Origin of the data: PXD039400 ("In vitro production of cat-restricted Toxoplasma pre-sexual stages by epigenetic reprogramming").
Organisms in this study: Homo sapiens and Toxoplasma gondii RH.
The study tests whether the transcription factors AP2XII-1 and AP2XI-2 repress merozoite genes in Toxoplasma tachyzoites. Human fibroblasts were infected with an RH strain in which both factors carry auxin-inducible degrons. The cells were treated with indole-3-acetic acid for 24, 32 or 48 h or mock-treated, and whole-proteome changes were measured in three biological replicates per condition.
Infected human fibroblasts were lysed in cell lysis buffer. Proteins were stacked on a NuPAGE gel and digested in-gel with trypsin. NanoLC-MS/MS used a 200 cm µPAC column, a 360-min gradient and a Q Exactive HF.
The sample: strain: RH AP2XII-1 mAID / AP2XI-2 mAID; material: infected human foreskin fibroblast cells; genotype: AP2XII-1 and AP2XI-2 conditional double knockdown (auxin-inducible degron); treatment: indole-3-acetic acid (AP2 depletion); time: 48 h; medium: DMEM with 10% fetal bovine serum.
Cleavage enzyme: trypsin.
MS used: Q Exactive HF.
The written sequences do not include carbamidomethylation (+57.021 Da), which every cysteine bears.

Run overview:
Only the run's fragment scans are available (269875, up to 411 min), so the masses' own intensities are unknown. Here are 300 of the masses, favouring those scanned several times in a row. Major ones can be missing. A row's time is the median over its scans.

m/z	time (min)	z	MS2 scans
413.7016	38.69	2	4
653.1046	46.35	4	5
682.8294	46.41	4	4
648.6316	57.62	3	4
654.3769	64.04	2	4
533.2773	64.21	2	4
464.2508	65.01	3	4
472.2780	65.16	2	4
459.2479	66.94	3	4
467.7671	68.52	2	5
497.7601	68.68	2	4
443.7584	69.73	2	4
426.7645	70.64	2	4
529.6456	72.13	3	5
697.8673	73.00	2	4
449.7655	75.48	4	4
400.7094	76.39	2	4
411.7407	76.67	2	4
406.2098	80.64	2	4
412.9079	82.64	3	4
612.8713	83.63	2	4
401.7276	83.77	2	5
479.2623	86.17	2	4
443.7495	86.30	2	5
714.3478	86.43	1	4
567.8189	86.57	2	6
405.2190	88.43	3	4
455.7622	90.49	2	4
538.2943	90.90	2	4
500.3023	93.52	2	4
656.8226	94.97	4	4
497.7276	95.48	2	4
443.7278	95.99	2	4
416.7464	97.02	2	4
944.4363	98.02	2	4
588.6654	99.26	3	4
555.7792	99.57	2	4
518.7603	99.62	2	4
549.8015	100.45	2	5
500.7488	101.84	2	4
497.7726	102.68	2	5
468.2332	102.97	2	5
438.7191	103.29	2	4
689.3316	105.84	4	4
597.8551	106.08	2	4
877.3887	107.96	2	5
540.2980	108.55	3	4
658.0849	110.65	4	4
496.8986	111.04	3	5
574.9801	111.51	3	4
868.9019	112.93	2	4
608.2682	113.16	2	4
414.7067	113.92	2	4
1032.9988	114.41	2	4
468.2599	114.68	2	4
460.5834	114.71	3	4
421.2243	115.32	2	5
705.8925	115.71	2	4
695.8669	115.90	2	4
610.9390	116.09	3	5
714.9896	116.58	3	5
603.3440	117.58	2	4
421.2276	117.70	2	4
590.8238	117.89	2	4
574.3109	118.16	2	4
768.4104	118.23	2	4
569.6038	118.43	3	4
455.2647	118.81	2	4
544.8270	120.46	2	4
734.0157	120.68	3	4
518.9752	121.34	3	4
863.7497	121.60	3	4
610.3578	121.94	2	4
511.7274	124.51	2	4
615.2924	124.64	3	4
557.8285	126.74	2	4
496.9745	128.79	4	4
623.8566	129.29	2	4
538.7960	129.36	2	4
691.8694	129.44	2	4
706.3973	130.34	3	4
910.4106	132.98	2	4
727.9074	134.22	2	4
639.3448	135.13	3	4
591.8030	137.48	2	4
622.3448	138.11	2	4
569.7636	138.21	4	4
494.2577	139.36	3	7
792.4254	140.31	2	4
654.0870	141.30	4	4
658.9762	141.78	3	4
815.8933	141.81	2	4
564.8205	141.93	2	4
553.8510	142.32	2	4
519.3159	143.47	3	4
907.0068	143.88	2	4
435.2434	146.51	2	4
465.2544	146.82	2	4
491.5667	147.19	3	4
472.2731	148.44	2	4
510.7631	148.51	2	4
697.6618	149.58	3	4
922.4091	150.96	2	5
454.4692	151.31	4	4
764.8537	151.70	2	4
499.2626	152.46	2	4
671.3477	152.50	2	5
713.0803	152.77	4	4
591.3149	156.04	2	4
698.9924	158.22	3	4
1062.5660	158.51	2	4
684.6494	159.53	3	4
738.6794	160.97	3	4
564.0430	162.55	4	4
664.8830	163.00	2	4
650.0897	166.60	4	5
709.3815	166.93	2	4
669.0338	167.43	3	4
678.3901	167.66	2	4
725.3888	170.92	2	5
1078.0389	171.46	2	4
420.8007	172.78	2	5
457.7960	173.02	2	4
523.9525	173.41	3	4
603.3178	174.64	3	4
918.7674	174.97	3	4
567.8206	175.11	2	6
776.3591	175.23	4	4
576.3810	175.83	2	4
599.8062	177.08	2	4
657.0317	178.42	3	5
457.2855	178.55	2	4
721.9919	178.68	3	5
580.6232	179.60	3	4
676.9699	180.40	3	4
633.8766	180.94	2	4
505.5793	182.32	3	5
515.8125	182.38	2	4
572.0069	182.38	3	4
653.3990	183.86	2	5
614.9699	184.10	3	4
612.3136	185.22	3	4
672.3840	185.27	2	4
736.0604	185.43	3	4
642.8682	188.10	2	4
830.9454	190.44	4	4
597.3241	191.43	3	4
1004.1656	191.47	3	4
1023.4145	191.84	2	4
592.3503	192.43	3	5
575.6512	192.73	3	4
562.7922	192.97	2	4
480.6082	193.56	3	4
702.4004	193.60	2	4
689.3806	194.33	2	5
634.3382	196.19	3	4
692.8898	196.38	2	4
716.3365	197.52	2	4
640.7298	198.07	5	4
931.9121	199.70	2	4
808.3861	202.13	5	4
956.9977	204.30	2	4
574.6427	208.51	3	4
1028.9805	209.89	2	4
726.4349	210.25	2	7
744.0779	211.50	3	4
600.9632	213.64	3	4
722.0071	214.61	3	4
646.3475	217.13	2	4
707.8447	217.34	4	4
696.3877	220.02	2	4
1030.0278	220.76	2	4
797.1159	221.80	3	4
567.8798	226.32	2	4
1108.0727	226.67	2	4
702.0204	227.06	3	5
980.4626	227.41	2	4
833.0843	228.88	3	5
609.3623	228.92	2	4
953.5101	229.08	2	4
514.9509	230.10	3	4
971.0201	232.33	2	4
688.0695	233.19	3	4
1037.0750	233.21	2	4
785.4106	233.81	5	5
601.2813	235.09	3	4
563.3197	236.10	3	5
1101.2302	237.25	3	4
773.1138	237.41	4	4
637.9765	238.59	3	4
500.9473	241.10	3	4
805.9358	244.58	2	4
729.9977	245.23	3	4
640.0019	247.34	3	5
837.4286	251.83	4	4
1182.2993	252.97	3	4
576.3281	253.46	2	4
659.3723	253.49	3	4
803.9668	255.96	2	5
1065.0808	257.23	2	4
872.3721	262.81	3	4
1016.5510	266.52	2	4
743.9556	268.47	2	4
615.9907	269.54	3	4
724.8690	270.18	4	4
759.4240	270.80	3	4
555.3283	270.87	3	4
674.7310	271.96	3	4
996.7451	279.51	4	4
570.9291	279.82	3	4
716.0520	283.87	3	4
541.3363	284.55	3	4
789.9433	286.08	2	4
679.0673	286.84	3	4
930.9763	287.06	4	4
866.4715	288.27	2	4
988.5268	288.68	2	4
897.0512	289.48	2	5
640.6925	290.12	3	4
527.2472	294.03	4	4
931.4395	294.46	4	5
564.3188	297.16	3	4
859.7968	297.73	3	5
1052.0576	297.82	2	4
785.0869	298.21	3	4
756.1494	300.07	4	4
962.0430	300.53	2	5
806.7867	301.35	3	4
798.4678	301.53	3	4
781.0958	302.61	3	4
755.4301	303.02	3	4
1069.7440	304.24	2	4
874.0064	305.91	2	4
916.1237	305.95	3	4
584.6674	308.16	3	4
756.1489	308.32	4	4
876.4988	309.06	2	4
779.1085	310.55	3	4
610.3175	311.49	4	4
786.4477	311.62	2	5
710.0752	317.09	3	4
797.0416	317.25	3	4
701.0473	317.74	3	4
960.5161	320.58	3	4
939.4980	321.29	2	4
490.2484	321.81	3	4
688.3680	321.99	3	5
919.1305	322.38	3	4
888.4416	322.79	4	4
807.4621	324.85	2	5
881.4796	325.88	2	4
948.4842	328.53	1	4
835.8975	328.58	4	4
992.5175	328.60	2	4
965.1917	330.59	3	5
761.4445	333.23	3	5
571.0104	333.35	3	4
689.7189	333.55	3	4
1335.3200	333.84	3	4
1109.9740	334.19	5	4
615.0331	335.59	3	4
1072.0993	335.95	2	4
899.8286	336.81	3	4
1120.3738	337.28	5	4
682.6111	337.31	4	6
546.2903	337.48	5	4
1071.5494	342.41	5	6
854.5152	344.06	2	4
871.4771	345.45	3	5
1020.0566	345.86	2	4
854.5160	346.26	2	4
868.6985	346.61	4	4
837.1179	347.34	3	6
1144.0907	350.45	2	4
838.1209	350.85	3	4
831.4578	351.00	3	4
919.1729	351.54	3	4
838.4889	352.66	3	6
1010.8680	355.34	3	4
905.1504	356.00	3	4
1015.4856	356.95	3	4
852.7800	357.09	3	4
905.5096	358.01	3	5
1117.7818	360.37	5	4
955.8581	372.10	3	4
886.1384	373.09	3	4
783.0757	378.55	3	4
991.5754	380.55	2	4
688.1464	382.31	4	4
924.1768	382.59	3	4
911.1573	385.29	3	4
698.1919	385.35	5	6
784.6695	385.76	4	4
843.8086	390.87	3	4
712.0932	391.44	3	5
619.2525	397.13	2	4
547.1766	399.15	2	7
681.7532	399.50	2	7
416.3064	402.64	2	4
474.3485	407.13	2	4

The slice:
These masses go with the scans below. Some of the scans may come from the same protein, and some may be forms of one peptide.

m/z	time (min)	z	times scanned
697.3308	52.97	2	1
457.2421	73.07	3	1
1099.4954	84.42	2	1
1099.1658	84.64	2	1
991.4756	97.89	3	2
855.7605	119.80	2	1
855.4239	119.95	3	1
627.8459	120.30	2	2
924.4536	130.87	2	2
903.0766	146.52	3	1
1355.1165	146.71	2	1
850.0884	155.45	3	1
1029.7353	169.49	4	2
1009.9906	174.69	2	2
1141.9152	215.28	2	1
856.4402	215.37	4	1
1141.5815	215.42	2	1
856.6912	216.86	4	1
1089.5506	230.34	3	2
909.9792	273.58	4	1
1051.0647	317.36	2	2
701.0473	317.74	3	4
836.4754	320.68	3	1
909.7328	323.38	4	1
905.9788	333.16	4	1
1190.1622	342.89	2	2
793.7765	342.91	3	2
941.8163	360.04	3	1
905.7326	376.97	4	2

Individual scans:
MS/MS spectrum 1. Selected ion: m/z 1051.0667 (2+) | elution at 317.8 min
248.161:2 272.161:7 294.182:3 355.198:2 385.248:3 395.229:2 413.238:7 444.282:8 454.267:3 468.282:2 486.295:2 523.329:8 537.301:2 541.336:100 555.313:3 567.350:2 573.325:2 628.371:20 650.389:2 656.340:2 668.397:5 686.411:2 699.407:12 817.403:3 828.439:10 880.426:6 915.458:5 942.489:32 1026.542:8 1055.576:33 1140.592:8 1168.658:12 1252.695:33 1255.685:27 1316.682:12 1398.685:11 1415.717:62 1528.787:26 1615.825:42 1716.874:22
Interpretation: TGILTSLCSLLNEASPPVTK
Confidence: very strong, 99%
Protein: Histidine--tRNA ligase, cytoplasmic (TGRH88_032790, A0A7J6K6H5, Toxoplasma gondii)
Matched peaks: y2 at 248.16 | y4 at 444.28 | y5 at 541.34 | y6 at 628.37 | y7 at 699.41 | y8 at 828.44 | y9 at 942.49 | y10 at 1055.58 | y11 at 1168.66 | y12 at 1255.69 | y13 at 1415.72 | y14 at 1528.79 | y15 at 1615.83 | y16 at 1716.87 | b3 at 272.16 | b4 at 385.25 | b5 at 486.30 | b6 at 573.33 | b7 at 686.41 | y5-H2O at 523.33 | y13-NH3 at 1398.69 | b5-H2O at 468.28 | b6-H2O at 555.31 | b7-H2O at 668.40 | b9-H2O at 915.46 | int(PPV) at 294.18 | int(PPVT) at 395.23

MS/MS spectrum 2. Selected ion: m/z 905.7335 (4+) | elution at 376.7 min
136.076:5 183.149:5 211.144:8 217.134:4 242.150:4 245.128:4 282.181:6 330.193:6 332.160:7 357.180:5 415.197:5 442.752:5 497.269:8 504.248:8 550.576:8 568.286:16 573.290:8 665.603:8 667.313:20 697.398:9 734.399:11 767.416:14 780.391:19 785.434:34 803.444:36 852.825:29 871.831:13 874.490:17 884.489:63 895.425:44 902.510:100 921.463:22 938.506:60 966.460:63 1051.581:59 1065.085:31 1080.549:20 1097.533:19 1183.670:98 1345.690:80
Interpretation: HPLPLASSVPLAPFSTYPSALQYMLNGAVEHLAK
Confidence: weak, 60%
Protein: Histidine--tRNA ligase, cytoplasmic (TGRH88_032790, A0A7J6K6H5, Toxoplasma gondii), if the peptide is right
Matched peaks: y9 at 938.51 | y10 at 1051.58 | y12 at 1345.69 | b8 at 803.44 | b9 at 902.51 | b12 at 1183.67 | y9-NH3 at 921.46 | b3-H2O at 330.19 | b8-H2O at 785.43 | b9-H2O at 884.49 | b9-H2O++ at 442.75 | b21-H2O++ at 1065.09 | int(PL-CO) at 183.15 | int(PL) at 211.14 | int(PF-CO) at 217.13 | int(LQ) at 242.15 | int(PF) at 245.13 | int(PLA) at 282.18 | int(PFS) at 332.16 | int(PSALQ) at 497.27 | immonium Y at 136.08

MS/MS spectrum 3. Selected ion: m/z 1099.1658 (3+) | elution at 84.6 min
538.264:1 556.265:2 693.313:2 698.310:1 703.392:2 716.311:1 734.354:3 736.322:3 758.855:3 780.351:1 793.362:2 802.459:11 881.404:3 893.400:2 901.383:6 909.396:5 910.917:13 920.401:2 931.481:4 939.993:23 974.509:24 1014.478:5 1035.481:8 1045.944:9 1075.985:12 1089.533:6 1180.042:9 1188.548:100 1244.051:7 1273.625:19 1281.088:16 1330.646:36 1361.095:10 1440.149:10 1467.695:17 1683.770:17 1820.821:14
Interpretation: GGLTSGTCGQPQCAVHSEHGPSDGDVCLAALR as its M+1 isotope
Confidence: strong, 90%
Protein: Histidine--tRNA ligase, cytoplasmic (TGRH88_032790, A0A7J6K6H5, Toxoplasma gondii)
Matched peaks: y6 at 703.39 | y7 at 802.46 | y9 at 974.51 | y10 at 1089.53 | y12 at 1273.63 | y13 at 1330.65 | y14 at 1467.70 | y14++ at 734.35 | y16 at 1683.77 | y17 at 1820.82 | y17++ at 910.92 | y20++ at 1075.99 | y22++ at 1188.55 | y24++ at 1281.09 | y25++ at 1361.10 | y27++ at 1440.15 | y22-NH3++ at 1180.04 | y23-NH3++ at 1244.05 | b7-H2O at 556.27 | b8-H2O at 716.31 | b10-H2O at 901.38 | int(PQCAVH) at 693.31

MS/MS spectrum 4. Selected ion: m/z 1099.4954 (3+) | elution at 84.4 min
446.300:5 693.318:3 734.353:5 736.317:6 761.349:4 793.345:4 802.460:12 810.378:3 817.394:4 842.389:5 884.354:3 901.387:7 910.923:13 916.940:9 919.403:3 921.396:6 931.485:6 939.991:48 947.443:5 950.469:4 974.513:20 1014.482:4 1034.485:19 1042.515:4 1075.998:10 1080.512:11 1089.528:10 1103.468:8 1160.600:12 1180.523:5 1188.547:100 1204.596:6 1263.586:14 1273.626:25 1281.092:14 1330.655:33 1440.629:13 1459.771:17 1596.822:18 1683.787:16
Interpretation: GGLTSGTCGQPQCAVHSEHGPSDGDVCLAALR as its M+2 isotope
Confidence: strong, 90%
Protein: Histidine--tRNA ligase, cytoplasmic (TGRH88_032790, A0A7J6K6H5, Toxoplasma gondii)
Matched peaks: y7 at 802.46 | y9 at 974.51 | y10 at 1089.53 | y12 at 1273.63 | y13 at 1330.66 | y14++ at 734.35 | y16 at 1683.79 | y16++ at 842.39 | y17++ at 910.92 | y20++ at 1076.00 | y22++ at 1188.55 | y24++ at 1281.09 | b10 at 919.40 | b22++ at 1103.47 | b10-H2O at 901.39 | int(PQCAVH) at 693.32

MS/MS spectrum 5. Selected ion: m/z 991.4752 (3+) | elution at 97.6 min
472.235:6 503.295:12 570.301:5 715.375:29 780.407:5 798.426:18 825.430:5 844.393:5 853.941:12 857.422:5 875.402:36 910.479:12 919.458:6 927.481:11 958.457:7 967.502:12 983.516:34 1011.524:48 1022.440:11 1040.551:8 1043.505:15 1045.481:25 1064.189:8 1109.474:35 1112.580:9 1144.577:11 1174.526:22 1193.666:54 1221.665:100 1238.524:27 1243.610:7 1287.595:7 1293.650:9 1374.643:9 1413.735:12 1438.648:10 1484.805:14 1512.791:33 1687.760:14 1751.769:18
Interpretation: NVAERPGSVTPLPSESLESM(+15.99)CPDAGLSR
Confidence: strong, 90%
Protein: Histidine--tRNA ligase, cytoplasmic (TGRH88_032790, A0A7J6K6H5, Toxoplasma gondii)
Matched peaks: y5 at 503.30 | y7 at 715.38 | y8 at 875.40 | y9 at 1022.44 | y10 at 1109.47 | y11 at 1238.52 | y13 at 1438.65 | y16 at 1751.77 | b5 at 570.30 | b9 at 910.48 | b10 at 1011.52 | b12 at 1221.67 | y10-CH4SO at 1045.48 | y11-CH4SO at 1174.53 | y12-CH4SO at 1287.60 | y13-CH4SO at 1374.64 | y16-CH4SO at 1687.76 | a12 at 1193.67

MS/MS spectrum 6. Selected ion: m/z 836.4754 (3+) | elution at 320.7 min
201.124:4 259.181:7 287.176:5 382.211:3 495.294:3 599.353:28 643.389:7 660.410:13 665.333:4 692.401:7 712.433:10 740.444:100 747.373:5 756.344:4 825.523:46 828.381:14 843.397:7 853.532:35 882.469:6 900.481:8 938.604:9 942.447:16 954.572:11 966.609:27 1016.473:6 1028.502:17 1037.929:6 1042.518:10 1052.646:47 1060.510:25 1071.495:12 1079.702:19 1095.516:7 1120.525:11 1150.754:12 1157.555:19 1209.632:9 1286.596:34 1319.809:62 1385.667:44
Interpretation: KSVAEVNATCPSLALLLPALGNLR
Confidence: strong, 90%
Protein: Histidine--tRNA ligase, cytoplasmic (TGRH88_032790, A0A7J6K6H5, Toxoplasma gondii)
Matched peaks: y6 at 643.39 | y7 at 740.44 | y8 at 853.53 | y9 at 966.61 | y10 at 1079.70 | y11 at 1150.75 | b9 at 900.48 | b10 at 1060.51 | b11 at 1157.56 | b9-H2O at 882.47 | b10-H2O at 1042.52

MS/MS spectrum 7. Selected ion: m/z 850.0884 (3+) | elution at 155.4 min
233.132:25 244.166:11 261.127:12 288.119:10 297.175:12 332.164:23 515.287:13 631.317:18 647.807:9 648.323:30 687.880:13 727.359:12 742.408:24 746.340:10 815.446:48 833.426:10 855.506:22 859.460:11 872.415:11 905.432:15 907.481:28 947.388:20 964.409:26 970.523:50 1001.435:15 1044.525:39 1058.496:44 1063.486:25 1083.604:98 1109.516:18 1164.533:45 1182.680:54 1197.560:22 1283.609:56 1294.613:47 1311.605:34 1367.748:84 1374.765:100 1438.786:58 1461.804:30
Interpretation: TADICSSPSPASPAALFRPSAMSVK
Confidence: weak, 60%
Protein: Histidine--tRNA ligase, cytoplasmic (TGRH88_032790, A0A7J6K6H5, Toxoplasma gondii), if the peptide is right
Matched peaks: y13 at 1374.77 | y13++ at 687.88 | y14 at 1461.80 | y16++ at 815.45 | y18++ at 907.48 | b3 at 288.12
Likely also present: M(+15.99)IAGQVLDINLAAEPK (2+), giving y2 at 244.17 | b2 at 261.13 | b3 at 332.16 | y5 at 515.29 | y7 at 742.41 | y9 at 970.52 | y10 at 1083.60 | y11 at 1182.68 | y13 at 1367.75 | y14 at 1438.79

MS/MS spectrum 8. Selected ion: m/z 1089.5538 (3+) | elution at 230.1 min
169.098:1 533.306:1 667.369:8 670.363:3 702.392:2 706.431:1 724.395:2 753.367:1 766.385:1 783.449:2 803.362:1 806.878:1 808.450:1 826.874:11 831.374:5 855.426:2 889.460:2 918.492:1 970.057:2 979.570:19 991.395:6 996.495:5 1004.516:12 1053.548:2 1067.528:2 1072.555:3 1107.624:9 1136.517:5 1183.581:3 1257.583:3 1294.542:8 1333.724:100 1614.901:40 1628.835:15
Interpretation: FPQGGNTECFSSLNLPALPEGAPVLHSTAVR
Confidence: strong, 90%
Protein: Histidine--tRNA ligase, cytoplasmic (TGRH88_032790, A0A7J6K6H5, Toxoplasma gondii)
Matched peaks: y5 at 533.31 | y6 at 670.36 | y7 at 783.45 | y9 at 979.57 | y11 at 1107.62 | y13 at 1333.72 | y13++ at 667.37 | y16 at 1614.90 | b9 at 991.40 | int(PA) at 169.10

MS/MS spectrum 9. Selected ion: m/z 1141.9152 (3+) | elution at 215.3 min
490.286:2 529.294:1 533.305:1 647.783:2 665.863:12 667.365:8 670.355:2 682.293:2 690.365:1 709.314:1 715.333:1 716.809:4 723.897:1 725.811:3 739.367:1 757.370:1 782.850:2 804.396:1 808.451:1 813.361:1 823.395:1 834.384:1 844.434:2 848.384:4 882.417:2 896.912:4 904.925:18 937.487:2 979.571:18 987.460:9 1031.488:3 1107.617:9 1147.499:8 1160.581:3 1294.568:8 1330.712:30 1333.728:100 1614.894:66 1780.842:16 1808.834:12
Interpretation: RFPQGGNTECFSSLNLPALPEGAPVLHSTAVR as its M+1 isotope
Confidence: strong, 90%
Protein: Histidine--tRNA ligase, cytoplasmic (TGRH88_032790, A0A7J6K6H5, Toxoplasma gondii)
Matched peaks: y5 at 533.31 | y6 at 670.36 | y9 at 979.57 | y9++ at 490.29 | y11 at 1107.62 | y13 at 1333.73 | y13++ at 667.37 | y14++ at 723.90 | y16 at 1614.89 | b4 at 529.29 | b7 at 757.37 | b9 at 987.46 | b10 at 1147.50 | b11 at 1294.57 | b11++ at 647.78 | b15++ at 848.38 | b16 at 1808.83 | b16++ at 904.93 | b7-H2O at 739.37 | b12-H2O++ at 682.29 | b13-H2O++ at 725.81 | b14-NH3++ at 782.85 | a16 at 1780.84

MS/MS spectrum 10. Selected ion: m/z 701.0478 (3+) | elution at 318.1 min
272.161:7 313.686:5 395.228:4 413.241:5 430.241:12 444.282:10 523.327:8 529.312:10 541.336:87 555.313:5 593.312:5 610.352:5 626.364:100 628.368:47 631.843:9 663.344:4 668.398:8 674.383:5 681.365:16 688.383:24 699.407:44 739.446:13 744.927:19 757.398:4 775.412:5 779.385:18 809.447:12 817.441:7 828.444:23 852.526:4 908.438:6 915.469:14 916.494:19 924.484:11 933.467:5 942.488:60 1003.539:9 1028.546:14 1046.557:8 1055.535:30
The same neutral mass as scan 1, at another charge and at about the same time. The peaks in common include that scan's b3, y4, y5, y6, y7, y8 and y9.
Interpretation: TGILTSLCSLLNEASPPVTK
Confidence: strong, 90%
Protein: Histidine--tRNA ligase, cytoplasmic (TGRH88_032790, A0A7J6K6H5, Toxoplasma gondii)
Matched peaks: y4 at 444.28 | y5 at 541.34 | y6 at 628.37 | y7 at 699.41 | y8 at 828.44 | y9 at 942.49 | b3 at 272.16 | b9 at 933.47 | b10 at 1046.56 | y5-H2O at 523.33 | y6-H2O at 610.35 | y9-H2O at 924.48 | b6-H2O at 555.31 | b7-H2O at 668.40 | b9-H2O at 915.47 | b10-H2O at 1028.55 | int(PPVT) at 395.23

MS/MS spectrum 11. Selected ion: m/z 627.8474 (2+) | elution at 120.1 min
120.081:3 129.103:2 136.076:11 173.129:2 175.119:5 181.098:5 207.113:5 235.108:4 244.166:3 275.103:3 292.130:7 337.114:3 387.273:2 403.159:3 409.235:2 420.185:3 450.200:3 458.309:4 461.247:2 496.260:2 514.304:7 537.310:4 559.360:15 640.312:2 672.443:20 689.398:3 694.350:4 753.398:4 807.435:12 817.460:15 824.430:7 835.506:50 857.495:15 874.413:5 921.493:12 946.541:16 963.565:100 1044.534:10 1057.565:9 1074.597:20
Interpretation: YQQYLTALVR
Confidence: very strong, 99%
Protein: Histidine--tRNA ligase, cytoplasmic (TGRH88_032790, A0A7J6K6H5, Toxoplasma gondii)
Matched peaks: y1 at 175.12 | y3 at 387.27 | y4 at 458.31 | y5 at 559.36 | y6 at 672.44 | y7 at 835.51 | y8 at 963.57 | b2 at 292.13 | b3 at 420.19 | y8-NH3 at 946.54 | y9-NH3 at 1074.60 | y9-H2O++ at 537.31 | b2-NH3 at 275.10 | b3-NH3 at 403.16 | immonium Y at 136.08
Likely also present: AYVPALQM(+15.99)AFK (2+), giving b2 at 235.11 | y5 at 640.31 | y6 at 753.40 | y7 at 824.43 | y8 at 921.49

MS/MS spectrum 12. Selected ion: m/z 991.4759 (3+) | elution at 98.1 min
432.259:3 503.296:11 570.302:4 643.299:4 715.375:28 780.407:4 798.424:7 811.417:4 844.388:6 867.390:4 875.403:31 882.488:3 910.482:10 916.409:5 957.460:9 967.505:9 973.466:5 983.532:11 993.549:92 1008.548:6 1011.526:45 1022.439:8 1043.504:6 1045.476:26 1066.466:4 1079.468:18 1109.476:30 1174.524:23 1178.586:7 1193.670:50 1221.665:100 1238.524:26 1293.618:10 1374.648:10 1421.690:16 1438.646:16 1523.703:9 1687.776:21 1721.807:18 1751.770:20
Same precursor as scan 5. Recurring here: scan 5's y5, y7, y8, y9, y10, y11, y13 and y16.
Interpretation: NVAERPGSVTPLPSESLESM(+15.99)CPDAGLSR
Confidence: strong, 90%
Protein: Histidine--tRNA ligase, cytoplasmic (TGRH88_032790, A0A7J6K6H5, Toxoplasma gondii)
Matched peaks: y4 at 432.26 | y5 at 503.30 | y7 at 715.38 | y8 at 875.40 | y9 at 1022.44 | y10 at 1109.48 | y11 at 1238.52 | y13 at 1438.65 | y16 at 1751.77 | b5 at 570.30 | b8 at 811.42 | b9 at 910.48 | b10 at 1011.53 | b12 at 1221.67 | y10-CH4SO at 1045.48 | y11-CH4SO at 1174.52 | y16-CH4SO at 1687.78 | y16-H2O++ at 867.39 | a9 at 882.49 | a10 at 983.53 | a12 at 1193.67 | int(PSESLE) at 643.30

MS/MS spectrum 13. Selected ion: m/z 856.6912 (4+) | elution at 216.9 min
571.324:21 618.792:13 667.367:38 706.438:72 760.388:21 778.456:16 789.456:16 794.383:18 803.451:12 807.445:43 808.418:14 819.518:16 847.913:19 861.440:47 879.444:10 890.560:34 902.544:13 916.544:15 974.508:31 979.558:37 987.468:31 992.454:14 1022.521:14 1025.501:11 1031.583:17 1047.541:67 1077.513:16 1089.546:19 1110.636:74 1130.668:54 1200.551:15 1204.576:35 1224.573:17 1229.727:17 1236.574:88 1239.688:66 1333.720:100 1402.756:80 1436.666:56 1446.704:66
Interpretation: RFPQGGNTECFSSLNLPALPEGAPVLHSTAVR as its M+1 isotope
Confidence: weak, 55%
Protein: Histidine--tRNA ligase, cytoplasmic (TGRH88_032790, A0A7J6K6H5, Toxoplasma gondii), if the peptide is right
Matched peaks: y9 at 979.56 | y13 at 1333.72 | y13++ at 667.37 | y31+++ at 1089.55 | b9 at 987.47

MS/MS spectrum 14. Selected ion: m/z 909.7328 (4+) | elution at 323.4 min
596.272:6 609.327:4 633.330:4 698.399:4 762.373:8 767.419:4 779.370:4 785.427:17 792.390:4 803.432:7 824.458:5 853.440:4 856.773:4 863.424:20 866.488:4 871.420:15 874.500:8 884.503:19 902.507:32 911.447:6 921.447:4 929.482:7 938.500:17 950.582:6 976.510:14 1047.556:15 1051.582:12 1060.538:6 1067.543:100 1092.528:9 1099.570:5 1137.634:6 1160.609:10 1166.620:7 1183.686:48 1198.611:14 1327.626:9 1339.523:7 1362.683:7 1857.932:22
Interpretation: HPLPLASSVPLAPFSTYPSALQYM(+15.99)LNGAVEHLAK
Confidence: weak, 60%
Protein: Histidine--tRNA ligase, cytoplasmic (TGRH88_032790, A0A7J6K6H5, Toxoplasma gondii), if the peptide is right
Matched peaks: y8 at 824.46 | y9 at 938.50 | y10 at 1051.58 | y11 at 1198.61 | y17 at 1857.93 | y17++ at 929.48 | b8 at 803.43 | b9 at 902.51 | b12 at 1183.69 | b7-H2O at 698.40 | b8-H2O at 785.43 | b9-H2O at 884.50 | int(PFSTY) at 596.27

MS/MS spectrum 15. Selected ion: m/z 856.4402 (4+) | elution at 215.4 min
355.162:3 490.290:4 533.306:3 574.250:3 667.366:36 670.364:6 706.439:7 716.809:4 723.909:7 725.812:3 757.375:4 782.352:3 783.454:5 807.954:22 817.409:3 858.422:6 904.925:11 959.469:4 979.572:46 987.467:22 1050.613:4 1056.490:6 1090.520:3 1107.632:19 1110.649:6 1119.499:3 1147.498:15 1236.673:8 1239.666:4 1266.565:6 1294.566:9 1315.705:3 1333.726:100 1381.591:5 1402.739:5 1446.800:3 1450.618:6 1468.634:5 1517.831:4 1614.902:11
Relative to scan 8, this peptide measures about 156.09 Da heavier. Recurring here: that scan's y5, y6, y7, y9, y11, y13, y13++ and y16. Moved by the same mass: that scan's b9 to 1147.50 (b10 here).
Interpretation: RFPQGGNTECFSSLNLPALPEGAPVLHSTAVR
Confidence: very strong, 99%
Protein: Histidine--tRNA ligase, cytoplasmic (TGRH88_032790, A0A7J6K6H5, Toxoplasma gondii)
Matched peaks: y5 at 533.31 | y6 at 670.36 | y7 at 783.45 | y9 at 979.57 | y9++ at 490.29 | y10 at 1050.61 | y11 at 1107.63 | y12 at 1236.67 | y13 at 1333.73 | y13++ at 667.37 | y14 at 1446.80 | y14++ at 723.91 | y16 at 1614.90 | y16++ at 807.95 | y31++++ at 817.41 | b7 at 757.38 | b8 at 858.42 | b9 at 987.47 | b10 at 1147.50 | b10++ at 574.25 | b11 at 1294.57 | b12 at 1381.59 | b13 at 1468.63 | b16++ at 904.93 | y13-H2O at 1315.71 | b13-H2O at 1450.62 | b13-H2O++ at 725.81 | b14-H2O++ at 782.35 | a9 at 959.47 | a10 at 1119.50 | a11 at 1266.57 | int(PEGA) at 355.16

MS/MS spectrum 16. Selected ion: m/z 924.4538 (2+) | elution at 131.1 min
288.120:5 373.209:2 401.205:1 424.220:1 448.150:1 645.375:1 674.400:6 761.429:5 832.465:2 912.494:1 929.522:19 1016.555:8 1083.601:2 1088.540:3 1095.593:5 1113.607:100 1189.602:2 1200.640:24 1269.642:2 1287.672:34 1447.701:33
Interpretation: TADICSSPSPASPAALFR
Confidence: very strong, 99%
Protein: Histidine--tRNA ligase, cytoplasmic (TGRH88_032790, A0A7J6K6H5, Toxoplasma gondii)
Matched peaks: y6 at 674.40 | y7 at 761.43 | y8 at 832.47 | y9 at 929.52 | y10 at 1016.56 | y11 at 1113.61 | y12 at 1200.64 | y13 at 1287.67 | y14 at 1447.70 | b3 at 288.12 | b4 at 401.21 | y9-NH3 at 912.49 | y11-H2O at 1095.59 | a4 at 373.21 | int(PASPA) at 424.22

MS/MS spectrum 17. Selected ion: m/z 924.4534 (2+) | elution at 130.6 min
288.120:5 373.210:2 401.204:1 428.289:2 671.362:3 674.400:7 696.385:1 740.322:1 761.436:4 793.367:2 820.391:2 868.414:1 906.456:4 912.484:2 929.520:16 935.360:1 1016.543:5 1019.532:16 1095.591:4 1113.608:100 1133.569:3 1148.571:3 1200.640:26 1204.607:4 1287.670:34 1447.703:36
The same precursor as scan 16. Recurring here: scan 16's b4, y6, y7, y9, y11, y12, y13 and y14.
Interpretation: TADICSSPSPASPAALFR
Confidence: very strong, 99%
Protein: Histidine--tRNA ligase, cytoplasmic (TGRH88_032790, A0A7J6K6H5, Toxoplasma gondii)
Matched peaks: y6 at 674.40 | y7 at 761.44 | y9 at 929.52 | y11 at 1113.61 | y12 at 1200.64 | y13 at 1287.67 | y14 at 1447.70 | b3 at 288.12 | b4 at 401.20 | y11-H2O at 1095.59 | a4 at 373.21

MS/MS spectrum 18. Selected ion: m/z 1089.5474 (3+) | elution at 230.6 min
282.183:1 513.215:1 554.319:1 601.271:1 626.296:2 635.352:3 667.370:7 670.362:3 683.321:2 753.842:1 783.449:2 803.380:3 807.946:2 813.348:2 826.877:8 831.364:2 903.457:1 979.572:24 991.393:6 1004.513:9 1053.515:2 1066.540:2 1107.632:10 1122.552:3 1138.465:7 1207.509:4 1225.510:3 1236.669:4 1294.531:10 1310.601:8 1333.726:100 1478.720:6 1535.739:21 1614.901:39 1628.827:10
Same precursor as scan 8. Recurring here: that scan's b9, y6, y7, y9, y11, y13, y13++ and y16.
Interpretation: FPQGGNTECFSSLNLPALPEGAPVLHSTAVR
Confidence: strong, 90%
Protein: Histidine--tRNA ligase, cytoplasmic (TGRH88_032790, A0A7J6K6H5, Toxoplasma gondii)
Matched peaks: y6 at 670.36 | y7 at 783.45 | y9 at 979.57 | y11 at 1107.63 | y11++ at 554.32 | y12 at 1236.67 | y13 at 1333.73 | y13++ at 667.37 | y16 at 1614.90 | y16++ at 807.95 | b6 at 601.27 | b8 at 831.36 | b9 at 991.39 | b10 at 1138.47 | b11 at 1225.51 | b8-H2O at 813.35 | b12-H2O at 1294.53 | int(LPA) at 282.18 | int(PVLHST) at 635.35

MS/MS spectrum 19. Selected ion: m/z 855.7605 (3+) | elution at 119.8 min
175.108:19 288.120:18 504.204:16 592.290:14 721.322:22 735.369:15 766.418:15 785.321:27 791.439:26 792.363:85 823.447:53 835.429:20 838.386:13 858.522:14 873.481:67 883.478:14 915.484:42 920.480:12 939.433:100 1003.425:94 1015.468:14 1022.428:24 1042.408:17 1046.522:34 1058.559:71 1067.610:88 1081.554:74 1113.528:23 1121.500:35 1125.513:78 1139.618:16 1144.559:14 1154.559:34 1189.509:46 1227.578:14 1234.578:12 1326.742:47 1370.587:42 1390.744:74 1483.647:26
Interpretation: TADICSSPSPASPAALFRPSAM(+15.99)SVK as its M+1 isotope
Confidence: weak, 60%
Protein: Histidine--tRNA ligase, cytoplasmic (TGRH88_032790, A0A7J6K6H5, Toxoplasma gondii), if the peptide is right
Matched peaks: y7 at 735.37 | y13 at 1390.74 | y16++ at 823.45 | y18++ at 915.48 | b3 at 288.12 | y16-CH4SO++ at 791.44

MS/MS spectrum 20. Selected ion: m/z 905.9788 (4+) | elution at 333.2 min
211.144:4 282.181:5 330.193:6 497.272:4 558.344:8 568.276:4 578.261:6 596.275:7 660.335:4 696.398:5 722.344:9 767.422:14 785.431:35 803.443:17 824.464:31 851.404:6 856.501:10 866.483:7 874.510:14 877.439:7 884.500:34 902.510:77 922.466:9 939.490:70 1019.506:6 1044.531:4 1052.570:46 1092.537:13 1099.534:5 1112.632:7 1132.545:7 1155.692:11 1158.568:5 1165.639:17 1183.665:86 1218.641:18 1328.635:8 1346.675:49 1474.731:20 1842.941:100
Interpretation: HPLPLASSVPLAPFSTYPSALQYMLN(+0.98)GAVEHLAK
Confidence: strong, 90%
Protein: Histidine--tRNA ligase, cytoplasmic (TGRH88_032790, A0A7J6K6H5, Toxoplasma gondii)
Matched peaks: y6 at 696.40 | y8 at 824.46 | y9 at 939.49 | y10 at 1052.57 | y12 at 1346.68 | y13 at 1474.73 | y17 at 1842.94 | b5 at 558.34 | b8 at 803.44 | b9 at 902.51 | b11 at 1112.63 | b12 at 1183.67 | y9-NH3 at 922.47 | b3-H2O at 330.19 | b8-H2O at 785.43 | b9-H2O at 884.50 | a9 at 874.51 | a12 at 1155.69 | int(PL) at 211.14 | int(PLA) at 282.18 | int(PSALQ) at 497.27 | int(PFSTY) at 596.28 | int(PSALQY) at 660.34

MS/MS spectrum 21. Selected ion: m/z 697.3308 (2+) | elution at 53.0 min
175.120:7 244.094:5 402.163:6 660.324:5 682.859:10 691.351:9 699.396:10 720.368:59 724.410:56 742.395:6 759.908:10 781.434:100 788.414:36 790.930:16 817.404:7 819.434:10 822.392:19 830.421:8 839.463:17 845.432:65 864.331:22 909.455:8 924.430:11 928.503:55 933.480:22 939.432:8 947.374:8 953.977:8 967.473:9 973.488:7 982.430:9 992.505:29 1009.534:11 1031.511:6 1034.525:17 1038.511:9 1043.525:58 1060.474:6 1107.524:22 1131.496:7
Interpretation: GTQDFGPAQM(+15.99)AVR
Confidence: very strong, 99%
Protein: Histidine--tRNA ligase, cytoplasmic (TGRH88_032790, A0A7J6K6H5, Toxoplasma gondii)
Matched peaks: y1 at 175.12 | y6 at 691.35 | y7 at 788.41 | y8 at 845.43 | y9 at 992.51 | y10 at 1107.52 | b4 at 402.16 | y7-CH4SO at 724.41 | y8-CH4SO at 781.43 | y9-CH4SO at 928.50 | y10-CH4SO at 1043.53

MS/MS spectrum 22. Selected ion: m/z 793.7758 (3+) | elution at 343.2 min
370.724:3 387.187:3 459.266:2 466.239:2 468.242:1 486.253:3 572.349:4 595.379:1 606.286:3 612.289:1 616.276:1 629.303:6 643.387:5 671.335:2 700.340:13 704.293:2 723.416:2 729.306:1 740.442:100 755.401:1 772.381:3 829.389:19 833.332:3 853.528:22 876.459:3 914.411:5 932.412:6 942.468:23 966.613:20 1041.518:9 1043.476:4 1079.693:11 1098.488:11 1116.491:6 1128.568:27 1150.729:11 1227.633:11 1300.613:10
Compared with scan 6, the neutral mass is about 128.10 Da lighter. Shared peaks include scan 6's y6, y7, y8, y9, y10 and y11. Shifted by that mass: scan 6's b9 to 772.38 (b8 here), b10 to 932.41 (b9 here).
Interpretation: SVAEVNATCPSLALLLPALGNLR
Confidence: very strong, 99%
Protein: Histidine--tRNA ligase, cytoplasmic (TGRH88_032790, A0A7J6K6H5, Toxoplasma gondii)
Matched peaks: y4 at 459.27 | y5 at 572.35 | y6 at 643.39 | y7 at 740.44 | y7++ at 370.72 | y8 at 853.53 | y9 at 966.61 | y10 at 1079.69 | y11 at 1150.73 | b4 at 387.19 | b5 at 486.25 | b7 at 671.34 | b8 at 772.38 | b9 at 932.41 | b11 at 1116.49 | b13 at 1300.61 | y7-NH3 at 723.42 | b5-H2O at 468.24 | b9-H2O at 914.41 | b11-H2O at 1098.49 | int(PSLALL) at 595.38

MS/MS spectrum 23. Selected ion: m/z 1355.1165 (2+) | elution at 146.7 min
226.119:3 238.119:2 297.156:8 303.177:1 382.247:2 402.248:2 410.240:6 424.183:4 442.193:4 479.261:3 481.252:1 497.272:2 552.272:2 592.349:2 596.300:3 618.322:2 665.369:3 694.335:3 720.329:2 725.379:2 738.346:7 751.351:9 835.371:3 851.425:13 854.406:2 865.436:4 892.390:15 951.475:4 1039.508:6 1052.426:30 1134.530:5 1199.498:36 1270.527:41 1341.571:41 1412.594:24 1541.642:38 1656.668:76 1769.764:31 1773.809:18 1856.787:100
Interpretation: ADPSAPQAISIDEAAAFCGGCSEVAGR as its M+2 isotope
Confidence: very strong, 99%
Protein: Histidine--tRNA ligase, cytoplasmic (TGRH88_032790, A0A7J6K6H5, Toxoplasma gondii)
Matched peaks: y3 at 303.18 | y4 at 402.25 | y6 at 618.32 | y8 at 835.37 | y9 at 892.39 | y10 at 1052.43 | y11 at 1199.50 | y12 at 1270.53 | y13 at 1341.57 | y14 at 1412.59 | y15 at 1541.64 | y16 at 1656.67 | y17 at 1769.76 | y18 at 1856.79 | b5 at 442.19 | b8 at 738.35 | b9 at 851.43 | b5-H2O at 424.18 | b8-H2O at 720.33 | int(PQ) at 226.12 | int(APQ) at 297.16 | int(PQAI) at 410.24 | int(PQAIS) at 497.27

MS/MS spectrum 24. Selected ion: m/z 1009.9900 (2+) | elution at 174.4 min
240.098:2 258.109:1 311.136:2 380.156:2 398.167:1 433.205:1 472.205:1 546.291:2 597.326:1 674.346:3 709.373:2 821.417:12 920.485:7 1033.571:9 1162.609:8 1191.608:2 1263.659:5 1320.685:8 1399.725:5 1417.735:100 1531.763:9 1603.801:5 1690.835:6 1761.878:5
Interpretation: EQASADPGTELVFQIEER
Confidence: very strong, 99%
Protein: Histidine--tRNA ligase, cytoplasmic (TGRH88_032790, A0A7J6K6H5, Toxoplasma gondii)
Matched peaks: y3 at 433.21 | y4 at 546.29 | y5 at 674.35 | y6 at 821.42 | y7 at 920.49 | y8 at 1033.57 | y9 at 1162.61 | y10 at 1263.66 | y11 at 1320.69 | y12 at 1417.74 | y12++ at 709.37 | y14 at 1603.80 | y15 at 1690.84 | y16 at 1761.88 | b2 at 258.11 | y12-H2O at 1399.73 | b2-H2O at 240.10 | b3-H2O at 311.14 | b4-H2O at 398.17 | int(PGTELV) at 597.33

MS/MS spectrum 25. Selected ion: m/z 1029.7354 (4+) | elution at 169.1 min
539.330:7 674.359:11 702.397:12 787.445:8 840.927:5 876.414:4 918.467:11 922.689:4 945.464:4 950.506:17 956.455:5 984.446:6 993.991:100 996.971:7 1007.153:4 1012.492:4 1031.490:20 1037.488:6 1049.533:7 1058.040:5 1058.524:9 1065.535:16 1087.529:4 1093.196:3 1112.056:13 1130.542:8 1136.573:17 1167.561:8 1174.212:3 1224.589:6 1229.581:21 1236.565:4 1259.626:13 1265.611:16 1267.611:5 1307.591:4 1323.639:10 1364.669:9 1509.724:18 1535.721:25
Interpretation: GGEWPALEEEGEEGQANAFKPPEKPDCNVYLGVGTAGGR
Confidence: strong, 90%
Protein: Histidine--tRNA ligase, cytoplasmic (TGRH88_032790, A0A7J6K6H5, Toxoplasma gondii)
Matched peaks: y8 at 674.36 | y9 at 787.45 | y10 at 950.51 | y13 at 1323.64 | y15 at 1535.72 | y18++ at 945.46 | y19++ at 993.99 | y20++ at 1058.04 | y24++ at 1259.63 | y29++ at 1509.72 | y35+++ at 1229.58 | y20-NH3++ at 1049.53

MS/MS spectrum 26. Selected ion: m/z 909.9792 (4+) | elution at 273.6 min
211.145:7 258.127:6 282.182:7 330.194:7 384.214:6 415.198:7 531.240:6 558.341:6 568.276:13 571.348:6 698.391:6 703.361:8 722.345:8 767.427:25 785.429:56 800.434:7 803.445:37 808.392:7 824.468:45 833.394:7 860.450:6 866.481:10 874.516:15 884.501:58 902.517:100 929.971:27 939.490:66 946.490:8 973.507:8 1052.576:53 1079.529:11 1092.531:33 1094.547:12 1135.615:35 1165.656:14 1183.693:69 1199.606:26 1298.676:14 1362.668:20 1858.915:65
Compared with scan 20, the neutral mass is about 16.00 Da heavier. Shared peaks include scan 20's b5, b8, b9, y8, y9 and y10. Moved by the same mass: scan 20's y12 to 1362.67, y17 to 1858.92.
Interpretation: HPLPLASSVPLAPFSTYPSALQYM(+15.99)LN(+0.98)GAVEHLAK
Confidence: strong, 90%
Protein: Histidine--tRNA ligase, cytoplasmic (TGRH88_032790, A0A7J6K6H5, Toxoplasma gondii)
Matched peaks: y7 at 767.43 | y8 at 824.47 | y9 at 939.49 | y10 at 1052.58 | y11 at 1199.61 | y12 at 1362.67 | y17 at 1858.92 | y17++ at 929.97 | b5 at 558.34 | b8 at 803.45 | b9 at 902.52 | b12 at 1183.69 | y11-CH4SO at 1135.62 | y12-CH4SO at 1298.68 | b3-H2O at 330.19 | b7-H2O at 698.39 | b8-H2O at 785.43 | b9-H2O at 884.50 | b12-H2O at 1165.66 | a9 at 874.52 | int(PL) at 211.15 | int(PLA) at 282.18

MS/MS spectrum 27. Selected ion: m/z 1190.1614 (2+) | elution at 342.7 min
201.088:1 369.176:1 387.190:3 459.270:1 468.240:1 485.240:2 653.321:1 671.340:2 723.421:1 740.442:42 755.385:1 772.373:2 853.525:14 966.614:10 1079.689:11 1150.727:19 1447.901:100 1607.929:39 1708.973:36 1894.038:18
The same neutral mass as scan 22, at another charge and at about the same time. Recurring here: that scan's b7, b8, y4, y7, y8, y9, y10 and y11.
Interpretation: SVAEVNATCPSLALLLPALGNLR
Confidence: very strong, 99%
Protein: Histidine--tRNA ligase, cytoplasmic (TGRH88_032790, A0A7J6K6H5, Toxoplasma gondii)
Matched peaks: y4 at 459.27 | y7 at 740.44 | y8 at 853.53 | y9 at 966.61 | y10 at 1079.69 | y11 at 1150.73 | y14 at 1447.90 | y15 at 1607.93 | y16 at 1708.97 | y18 at 1894.04 | b4 at 387.19 | b7 at 671.34 | b8 at 772.37 | y7-NH3 at 723.42 | b4-H2O at 369.18 | b5-H2O at 468.24 | b7-H2O at 653.32 | int(AE) at 201.09

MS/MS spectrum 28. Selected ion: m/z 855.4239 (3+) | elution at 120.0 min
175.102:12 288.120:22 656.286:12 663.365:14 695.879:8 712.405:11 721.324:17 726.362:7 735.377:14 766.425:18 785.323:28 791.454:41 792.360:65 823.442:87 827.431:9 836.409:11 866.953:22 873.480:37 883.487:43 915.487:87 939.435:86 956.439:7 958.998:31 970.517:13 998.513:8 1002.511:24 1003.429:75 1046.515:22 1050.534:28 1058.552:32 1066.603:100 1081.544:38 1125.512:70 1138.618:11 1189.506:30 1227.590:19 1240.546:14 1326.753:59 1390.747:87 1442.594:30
Interpretation: TADICSSPSPASPAALFRPSAM(+15.99)SVK
Confidence: strong, 90%
Protein: Histidine--tRNA ligase, cytoplasmic (TGRH88_032790, A0A7J6K6H5, Toxoplasma gondii)
Matched peaks: y7 at 735.38 | y13 at 1390.75 | y13++ at 695.88 | y16++ at 823.44 | y17++ at 866.95 | y18++ at 915.49 | y19++ at 959.00 | y20++ at 1002.51 | b3 at 288.12 | y13-CH4SO at 1326.75 | y18-CH4SO++ at 883.49 | y20-CH4SO++ at 970.52

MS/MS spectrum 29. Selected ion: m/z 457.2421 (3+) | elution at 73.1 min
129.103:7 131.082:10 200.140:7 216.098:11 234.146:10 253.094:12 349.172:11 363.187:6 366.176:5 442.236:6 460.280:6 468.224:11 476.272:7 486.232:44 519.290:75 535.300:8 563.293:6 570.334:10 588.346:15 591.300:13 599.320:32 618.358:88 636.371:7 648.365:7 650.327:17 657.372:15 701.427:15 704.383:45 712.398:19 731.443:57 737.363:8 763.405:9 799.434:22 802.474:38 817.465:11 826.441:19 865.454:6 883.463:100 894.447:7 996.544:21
Interpretation: SATNIGNLLHDSK
Confidence: very strong, 99%
Protein: Histidine--tRNA ligase, cytoplasmic (TGRH88_032790, A0A7J6K6H5, Toxoplasma gondii)
Matched peaks: y2 at 234.15 | y3 at 349.17 | y4 at 486.23 | y5 at 599.32 | y6 at 712.40 | y7 at 826.44 | y8 at 883.46 | y8++ at 442.24 | y9 at 996.54 | y1-H2O at 129.10 | y4-H2O at 468.22 | y8-H2O at 865.45 | a2 at 131.08 | int(LHD) at 366.18

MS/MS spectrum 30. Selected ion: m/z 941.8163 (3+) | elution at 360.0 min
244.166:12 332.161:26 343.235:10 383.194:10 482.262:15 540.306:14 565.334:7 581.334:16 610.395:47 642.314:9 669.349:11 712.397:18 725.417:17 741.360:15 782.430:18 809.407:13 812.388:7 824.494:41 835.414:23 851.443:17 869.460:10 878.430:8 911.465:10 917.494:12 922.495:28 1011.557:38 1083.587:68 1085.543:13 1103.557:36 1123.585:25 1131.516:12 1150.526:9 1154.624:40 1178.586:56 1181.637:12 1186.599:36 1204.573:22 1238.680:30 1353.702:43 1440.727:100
Interpretation: PLTLDELSAYTFGNFACVVDPAVVPK
Confidence: strong, 90%
Protein: Histidine--tRNA ligase, cytoplasmic (TGRH88_032790, A0A7J6K6H5, Toxoplasma gondii)
Matched peaks: y2 at 244.17 | y3 at 343.24 | y6 at 610.40 | y7 at 725.42 | y8 at 824.49 | y10 at 1083.59 | y11 at 1154.62 | b5 at 540.31 | b6 at 669.35 | b7 at 782.43 | b8 at 869.46 | b10 at 1103.56 | b8-H2O at 851.44 | b9-H2O at 922.50 | b10-H2O at 1085.54 | b11-H2O at 1186.60 | int(VDPA) at 383.19

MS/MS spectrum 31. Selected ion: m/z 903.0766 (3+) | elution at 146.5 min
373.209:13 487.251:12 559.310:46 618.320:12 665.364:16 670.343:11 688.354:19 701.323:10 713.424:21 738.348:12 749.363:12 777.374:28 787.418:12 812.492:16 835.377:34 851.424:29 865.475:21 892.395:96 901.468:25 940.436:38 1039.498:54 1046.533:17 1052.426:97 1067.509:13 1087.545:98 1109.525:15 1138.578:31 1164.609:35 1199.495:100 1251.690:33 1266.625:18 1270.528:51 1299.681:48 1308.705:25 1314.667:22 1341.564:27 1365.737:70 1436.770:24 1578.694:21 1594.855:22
Interpretation: ADPSAPQAISIDEAAAFCGGCSEVAGR
Confidence: strong, 90%
Protein: Histidine--tRNA ligase, cytoplasmic (TGRH88_032790, A0A7J6K6H5, Toxoplasma gondii)
Matched peaks: y6 at 618.32 | y8 at 835.38 | y9 at 892.40 | y10 at 1052.43 | y11 at 1199.50 | y12 at 1270.53 | y13 at 1341.56 | b8 at 738.35 | b9 at 851.42

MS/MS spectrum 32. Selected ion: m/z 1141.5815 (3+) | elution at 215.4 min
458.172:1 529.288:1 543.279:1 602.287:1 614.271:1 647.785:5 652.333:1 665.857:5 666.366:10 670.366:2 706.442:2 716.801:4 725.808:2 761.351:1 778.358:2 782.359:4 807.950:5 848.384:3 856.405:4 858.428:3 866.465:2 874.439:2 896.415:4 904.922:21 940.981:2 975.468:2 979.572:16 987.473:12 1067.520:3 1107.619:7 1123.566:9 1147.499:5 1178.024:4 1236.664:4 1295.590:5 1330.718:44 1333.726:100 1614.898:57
Same neutral mass as scan 15, at another charge and at about the same time. The peaks in common include that scan's b16++, y6, y9, y11, y12, y13, y16 and y16++.
Interpretation: RFPQGGNTECFSSLNLPALPEGAPVLHSTAVR
Confidence: strong, 90%
Protein: Histidine--tRNA ligase, cytoplasmic (TGRH88_032790, A0A7J6K6H5, Toxoplasma gondii)
Matched peaks: y6 at 670.37 | y9 at 979.57 | y11 at 1107.62 | y12 at 1236.66 | y13 at 1333.73 | y16 at 1614.90 | y16++ at 807.95 | b4 at 529.29 | b8 at 858.43 | b9 at 987.47 | b10 at 1147.50 | b11++ at 647.79 | b15++ at 848.38 | b16++ at 904.92 | b13-H2O++ at 725.81 | b14-H2O++ at 782.36 | b16-NH3++ at 896.42

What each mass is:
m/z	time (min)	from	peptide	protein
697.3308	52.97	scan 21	GTQDFGPAQM(+15.99)AVR	Histidine--tRNA ligase, cytoplasmic (A0A7J6K6H5)
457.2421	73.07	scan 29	SATNIGNLLHDSK	Histidine--tRNA ligase, cytoplasmic (A0A7J6K6H5)
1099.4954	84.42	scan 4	GGLTSGTCGQPQCAVHSEHGPSDGDVCLAALR as its M+2 isotope	Histidine--tRNA ligase, cytoplasmic (A0A7J6K6H5)
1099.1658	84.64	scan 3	GGLTSGTCGQPQCAVHSEHGPSDGDVCLAALR as its M+1 isotope	Histidine--tRNA ligase, cytoplasmic (A0A7J6K6H5)
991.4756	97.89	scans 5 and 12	NVAERPGSVTPLPSESLESM(+15.99)CPDAGLSR	Histidine--tRNA ligase, cytoplasmic (A0A7J6K6H5)
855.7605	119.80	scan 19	TADICSSPSPASPAALFRPSAM(+15.99)SVK as its M+1 isotope (uncertain)	Histidine--tRNA ligase, cytoplasmic (A0A7J6K6H5), if the peptide is right
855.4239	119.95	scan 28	TADICSSPSPASPAALFRPSAM(+15.99)SVK	Histidine--tRNA ligase, cytoplasmic (A0A7J6K6H5)
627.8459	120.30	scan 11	YQQYLTALVR	Histidine--tRNA ligase, cytoplasmic (A0A7J6K6H5)
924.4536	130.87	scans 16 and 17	TADICSSPSPASPAALFR	Histidine--tRNA ligase, cytoplasmic (A0A7J6K6H5)
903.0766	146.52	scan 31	ADPSAPQAISIDEAAAFCGGCSEVAGR	Histidine--tRNA ligase, cytoplasmic (A0A7J6K6H5)
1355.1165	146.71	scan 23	ADPSAPQAISIDEAAAFCGGCSEVAGR as its M+2 isotope	Histidine--tRNA ligase, cytoplasmic (A0A7J6K6H5)
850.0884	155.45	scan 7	TADICSSPSPASPAALFRPSAMSVK (uncertain)	Histidine--tRNA ligase, cytoplasmic (A0A7J6K6H5), if the peptide is right
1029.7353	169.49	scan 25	GGEWPALEEEGEEGQANAFKPPEKPDCNVYLGVGTAGGR	Histidine--tRNA ligase, cytoplasmic (A0A7J6K6H5)
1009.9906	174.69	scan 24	EQASADPGTELVFQIEER	Histidine--tRNA ligase, cytoplasmic (A0A7J6K6H5)
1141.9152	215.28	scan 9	RFPQGGNTECFSSLNLPALPEGAPVLHSTAVR as its M+1 isotope	Histidine--tRNA ligase, cytoplasmic (A0A7J6K6H5)
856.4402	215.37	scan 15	RFPQGGNTECFSSLNLPALPEGAPVLHSTAVR	Histidine--tRNA ligase, cytoplasmic (A0A7J6K6H5)
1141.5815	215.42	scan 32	RFPQGGNTECFSSLNLPALPEGAPVLHSTAVR	Histidine--tRNA ligase, cytoplasmic (A0A7J6K6H5)
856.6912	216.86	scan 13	RFPQGGNTECFSSLNLPALPEGAPVLHSTAVR as its M+1 isotope (uncertain)	Histidine--tRNA ligase, cytoplasmic (A0A7J6K6H5), if the peptide is right
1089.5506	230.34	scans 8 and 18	FPQGGNTECFSSLNLPALPEGAPVLHSTAVR	Histidine--tRNA ligase, cytoplasmic (A0A7J6K6H5)
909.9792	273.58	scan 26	HPLPLASSVPLAPFSTYPSALQYM(+15.99)LN(+0.98)GAVEHLAK	Histidine--tRNA ligase, cytoplasmic (A0A7J6K6H5)
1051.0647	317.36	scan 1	TGILTSLCSLLNEASPPVTK	Histidine--tRNA ligase, cytoplasmic (A0A7J6K6H5)
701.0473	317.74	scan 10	TGILTSLCSLLNEASPPVTK	Histidine--tRNA ligase, cytoplasmic (A0A7J6K6H5)
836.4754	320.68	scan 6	KSVAEVNATCPSLALLLPALGNLR	Histidine--tRNA ligase, cytoplasmic (A0A7J6K6H5)
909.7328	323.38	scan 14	HPLPLASSVPLAPFSTYPSALQYM(+15.99)LNGAVEHLAK (uncertain)	Histidine--tRNA ligase, cytoplasmic (A0A7J6K6H5), if the peptide is right
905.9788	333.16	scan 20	HPLPLASSVPLAPFSTYPSALQYMLN(+0.98)GAVEHLAK	Histidine--tRNA ligase, cytoplasmic (A0A7J6K6H5)
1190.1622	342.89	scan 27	SVAEVNATCPSLALLLPALGNLR	Histidine--tRNA ligase, cytoplasmic (A0A7J6K6H5)
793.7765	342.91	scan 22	SVAEVNATCPSLALLLPALGNLR	Histidine--tRNA ligase, cytoplasmic (A0A7J6K6H5)
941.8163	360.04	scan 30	PLTLDELSAYTFGNFACVVDPAVVPK	Histidine--tRNA ligase, cytoplasmic (A0A7J6K6H5)
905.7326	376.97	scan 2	HPLPLASSVPLAPFSTYPSALQYMLNGAVEHLAK (uncertain)	Histidine--tRNA ligase, cytoplasmic (A0A7J6K6H5), if the peptide is right

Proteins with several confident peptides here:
- Scans 1, 3, 4, 5, 6, 8, 9, 10, 11, 12, 15, 16, 17, 18, 20, 21, 22, 23, 24, 25, 26, 27, 28, 29, 30, 31 and 32: 17 peptides of Histidine--tRNA ligase, cytoplasmic (TGRH88_032790, A0A7J6K6H5, Toxoplasma gondii). These scans cover residues 150-175, 183-214, 233-252, 256-316, 365-377, 384-407, 423-450, 456-480, 511-549, 572-589, 646-655, 661-692 and 746-758 of its 1252 residues. Scans 2, 7, 13, 14 and 19 may belong here too.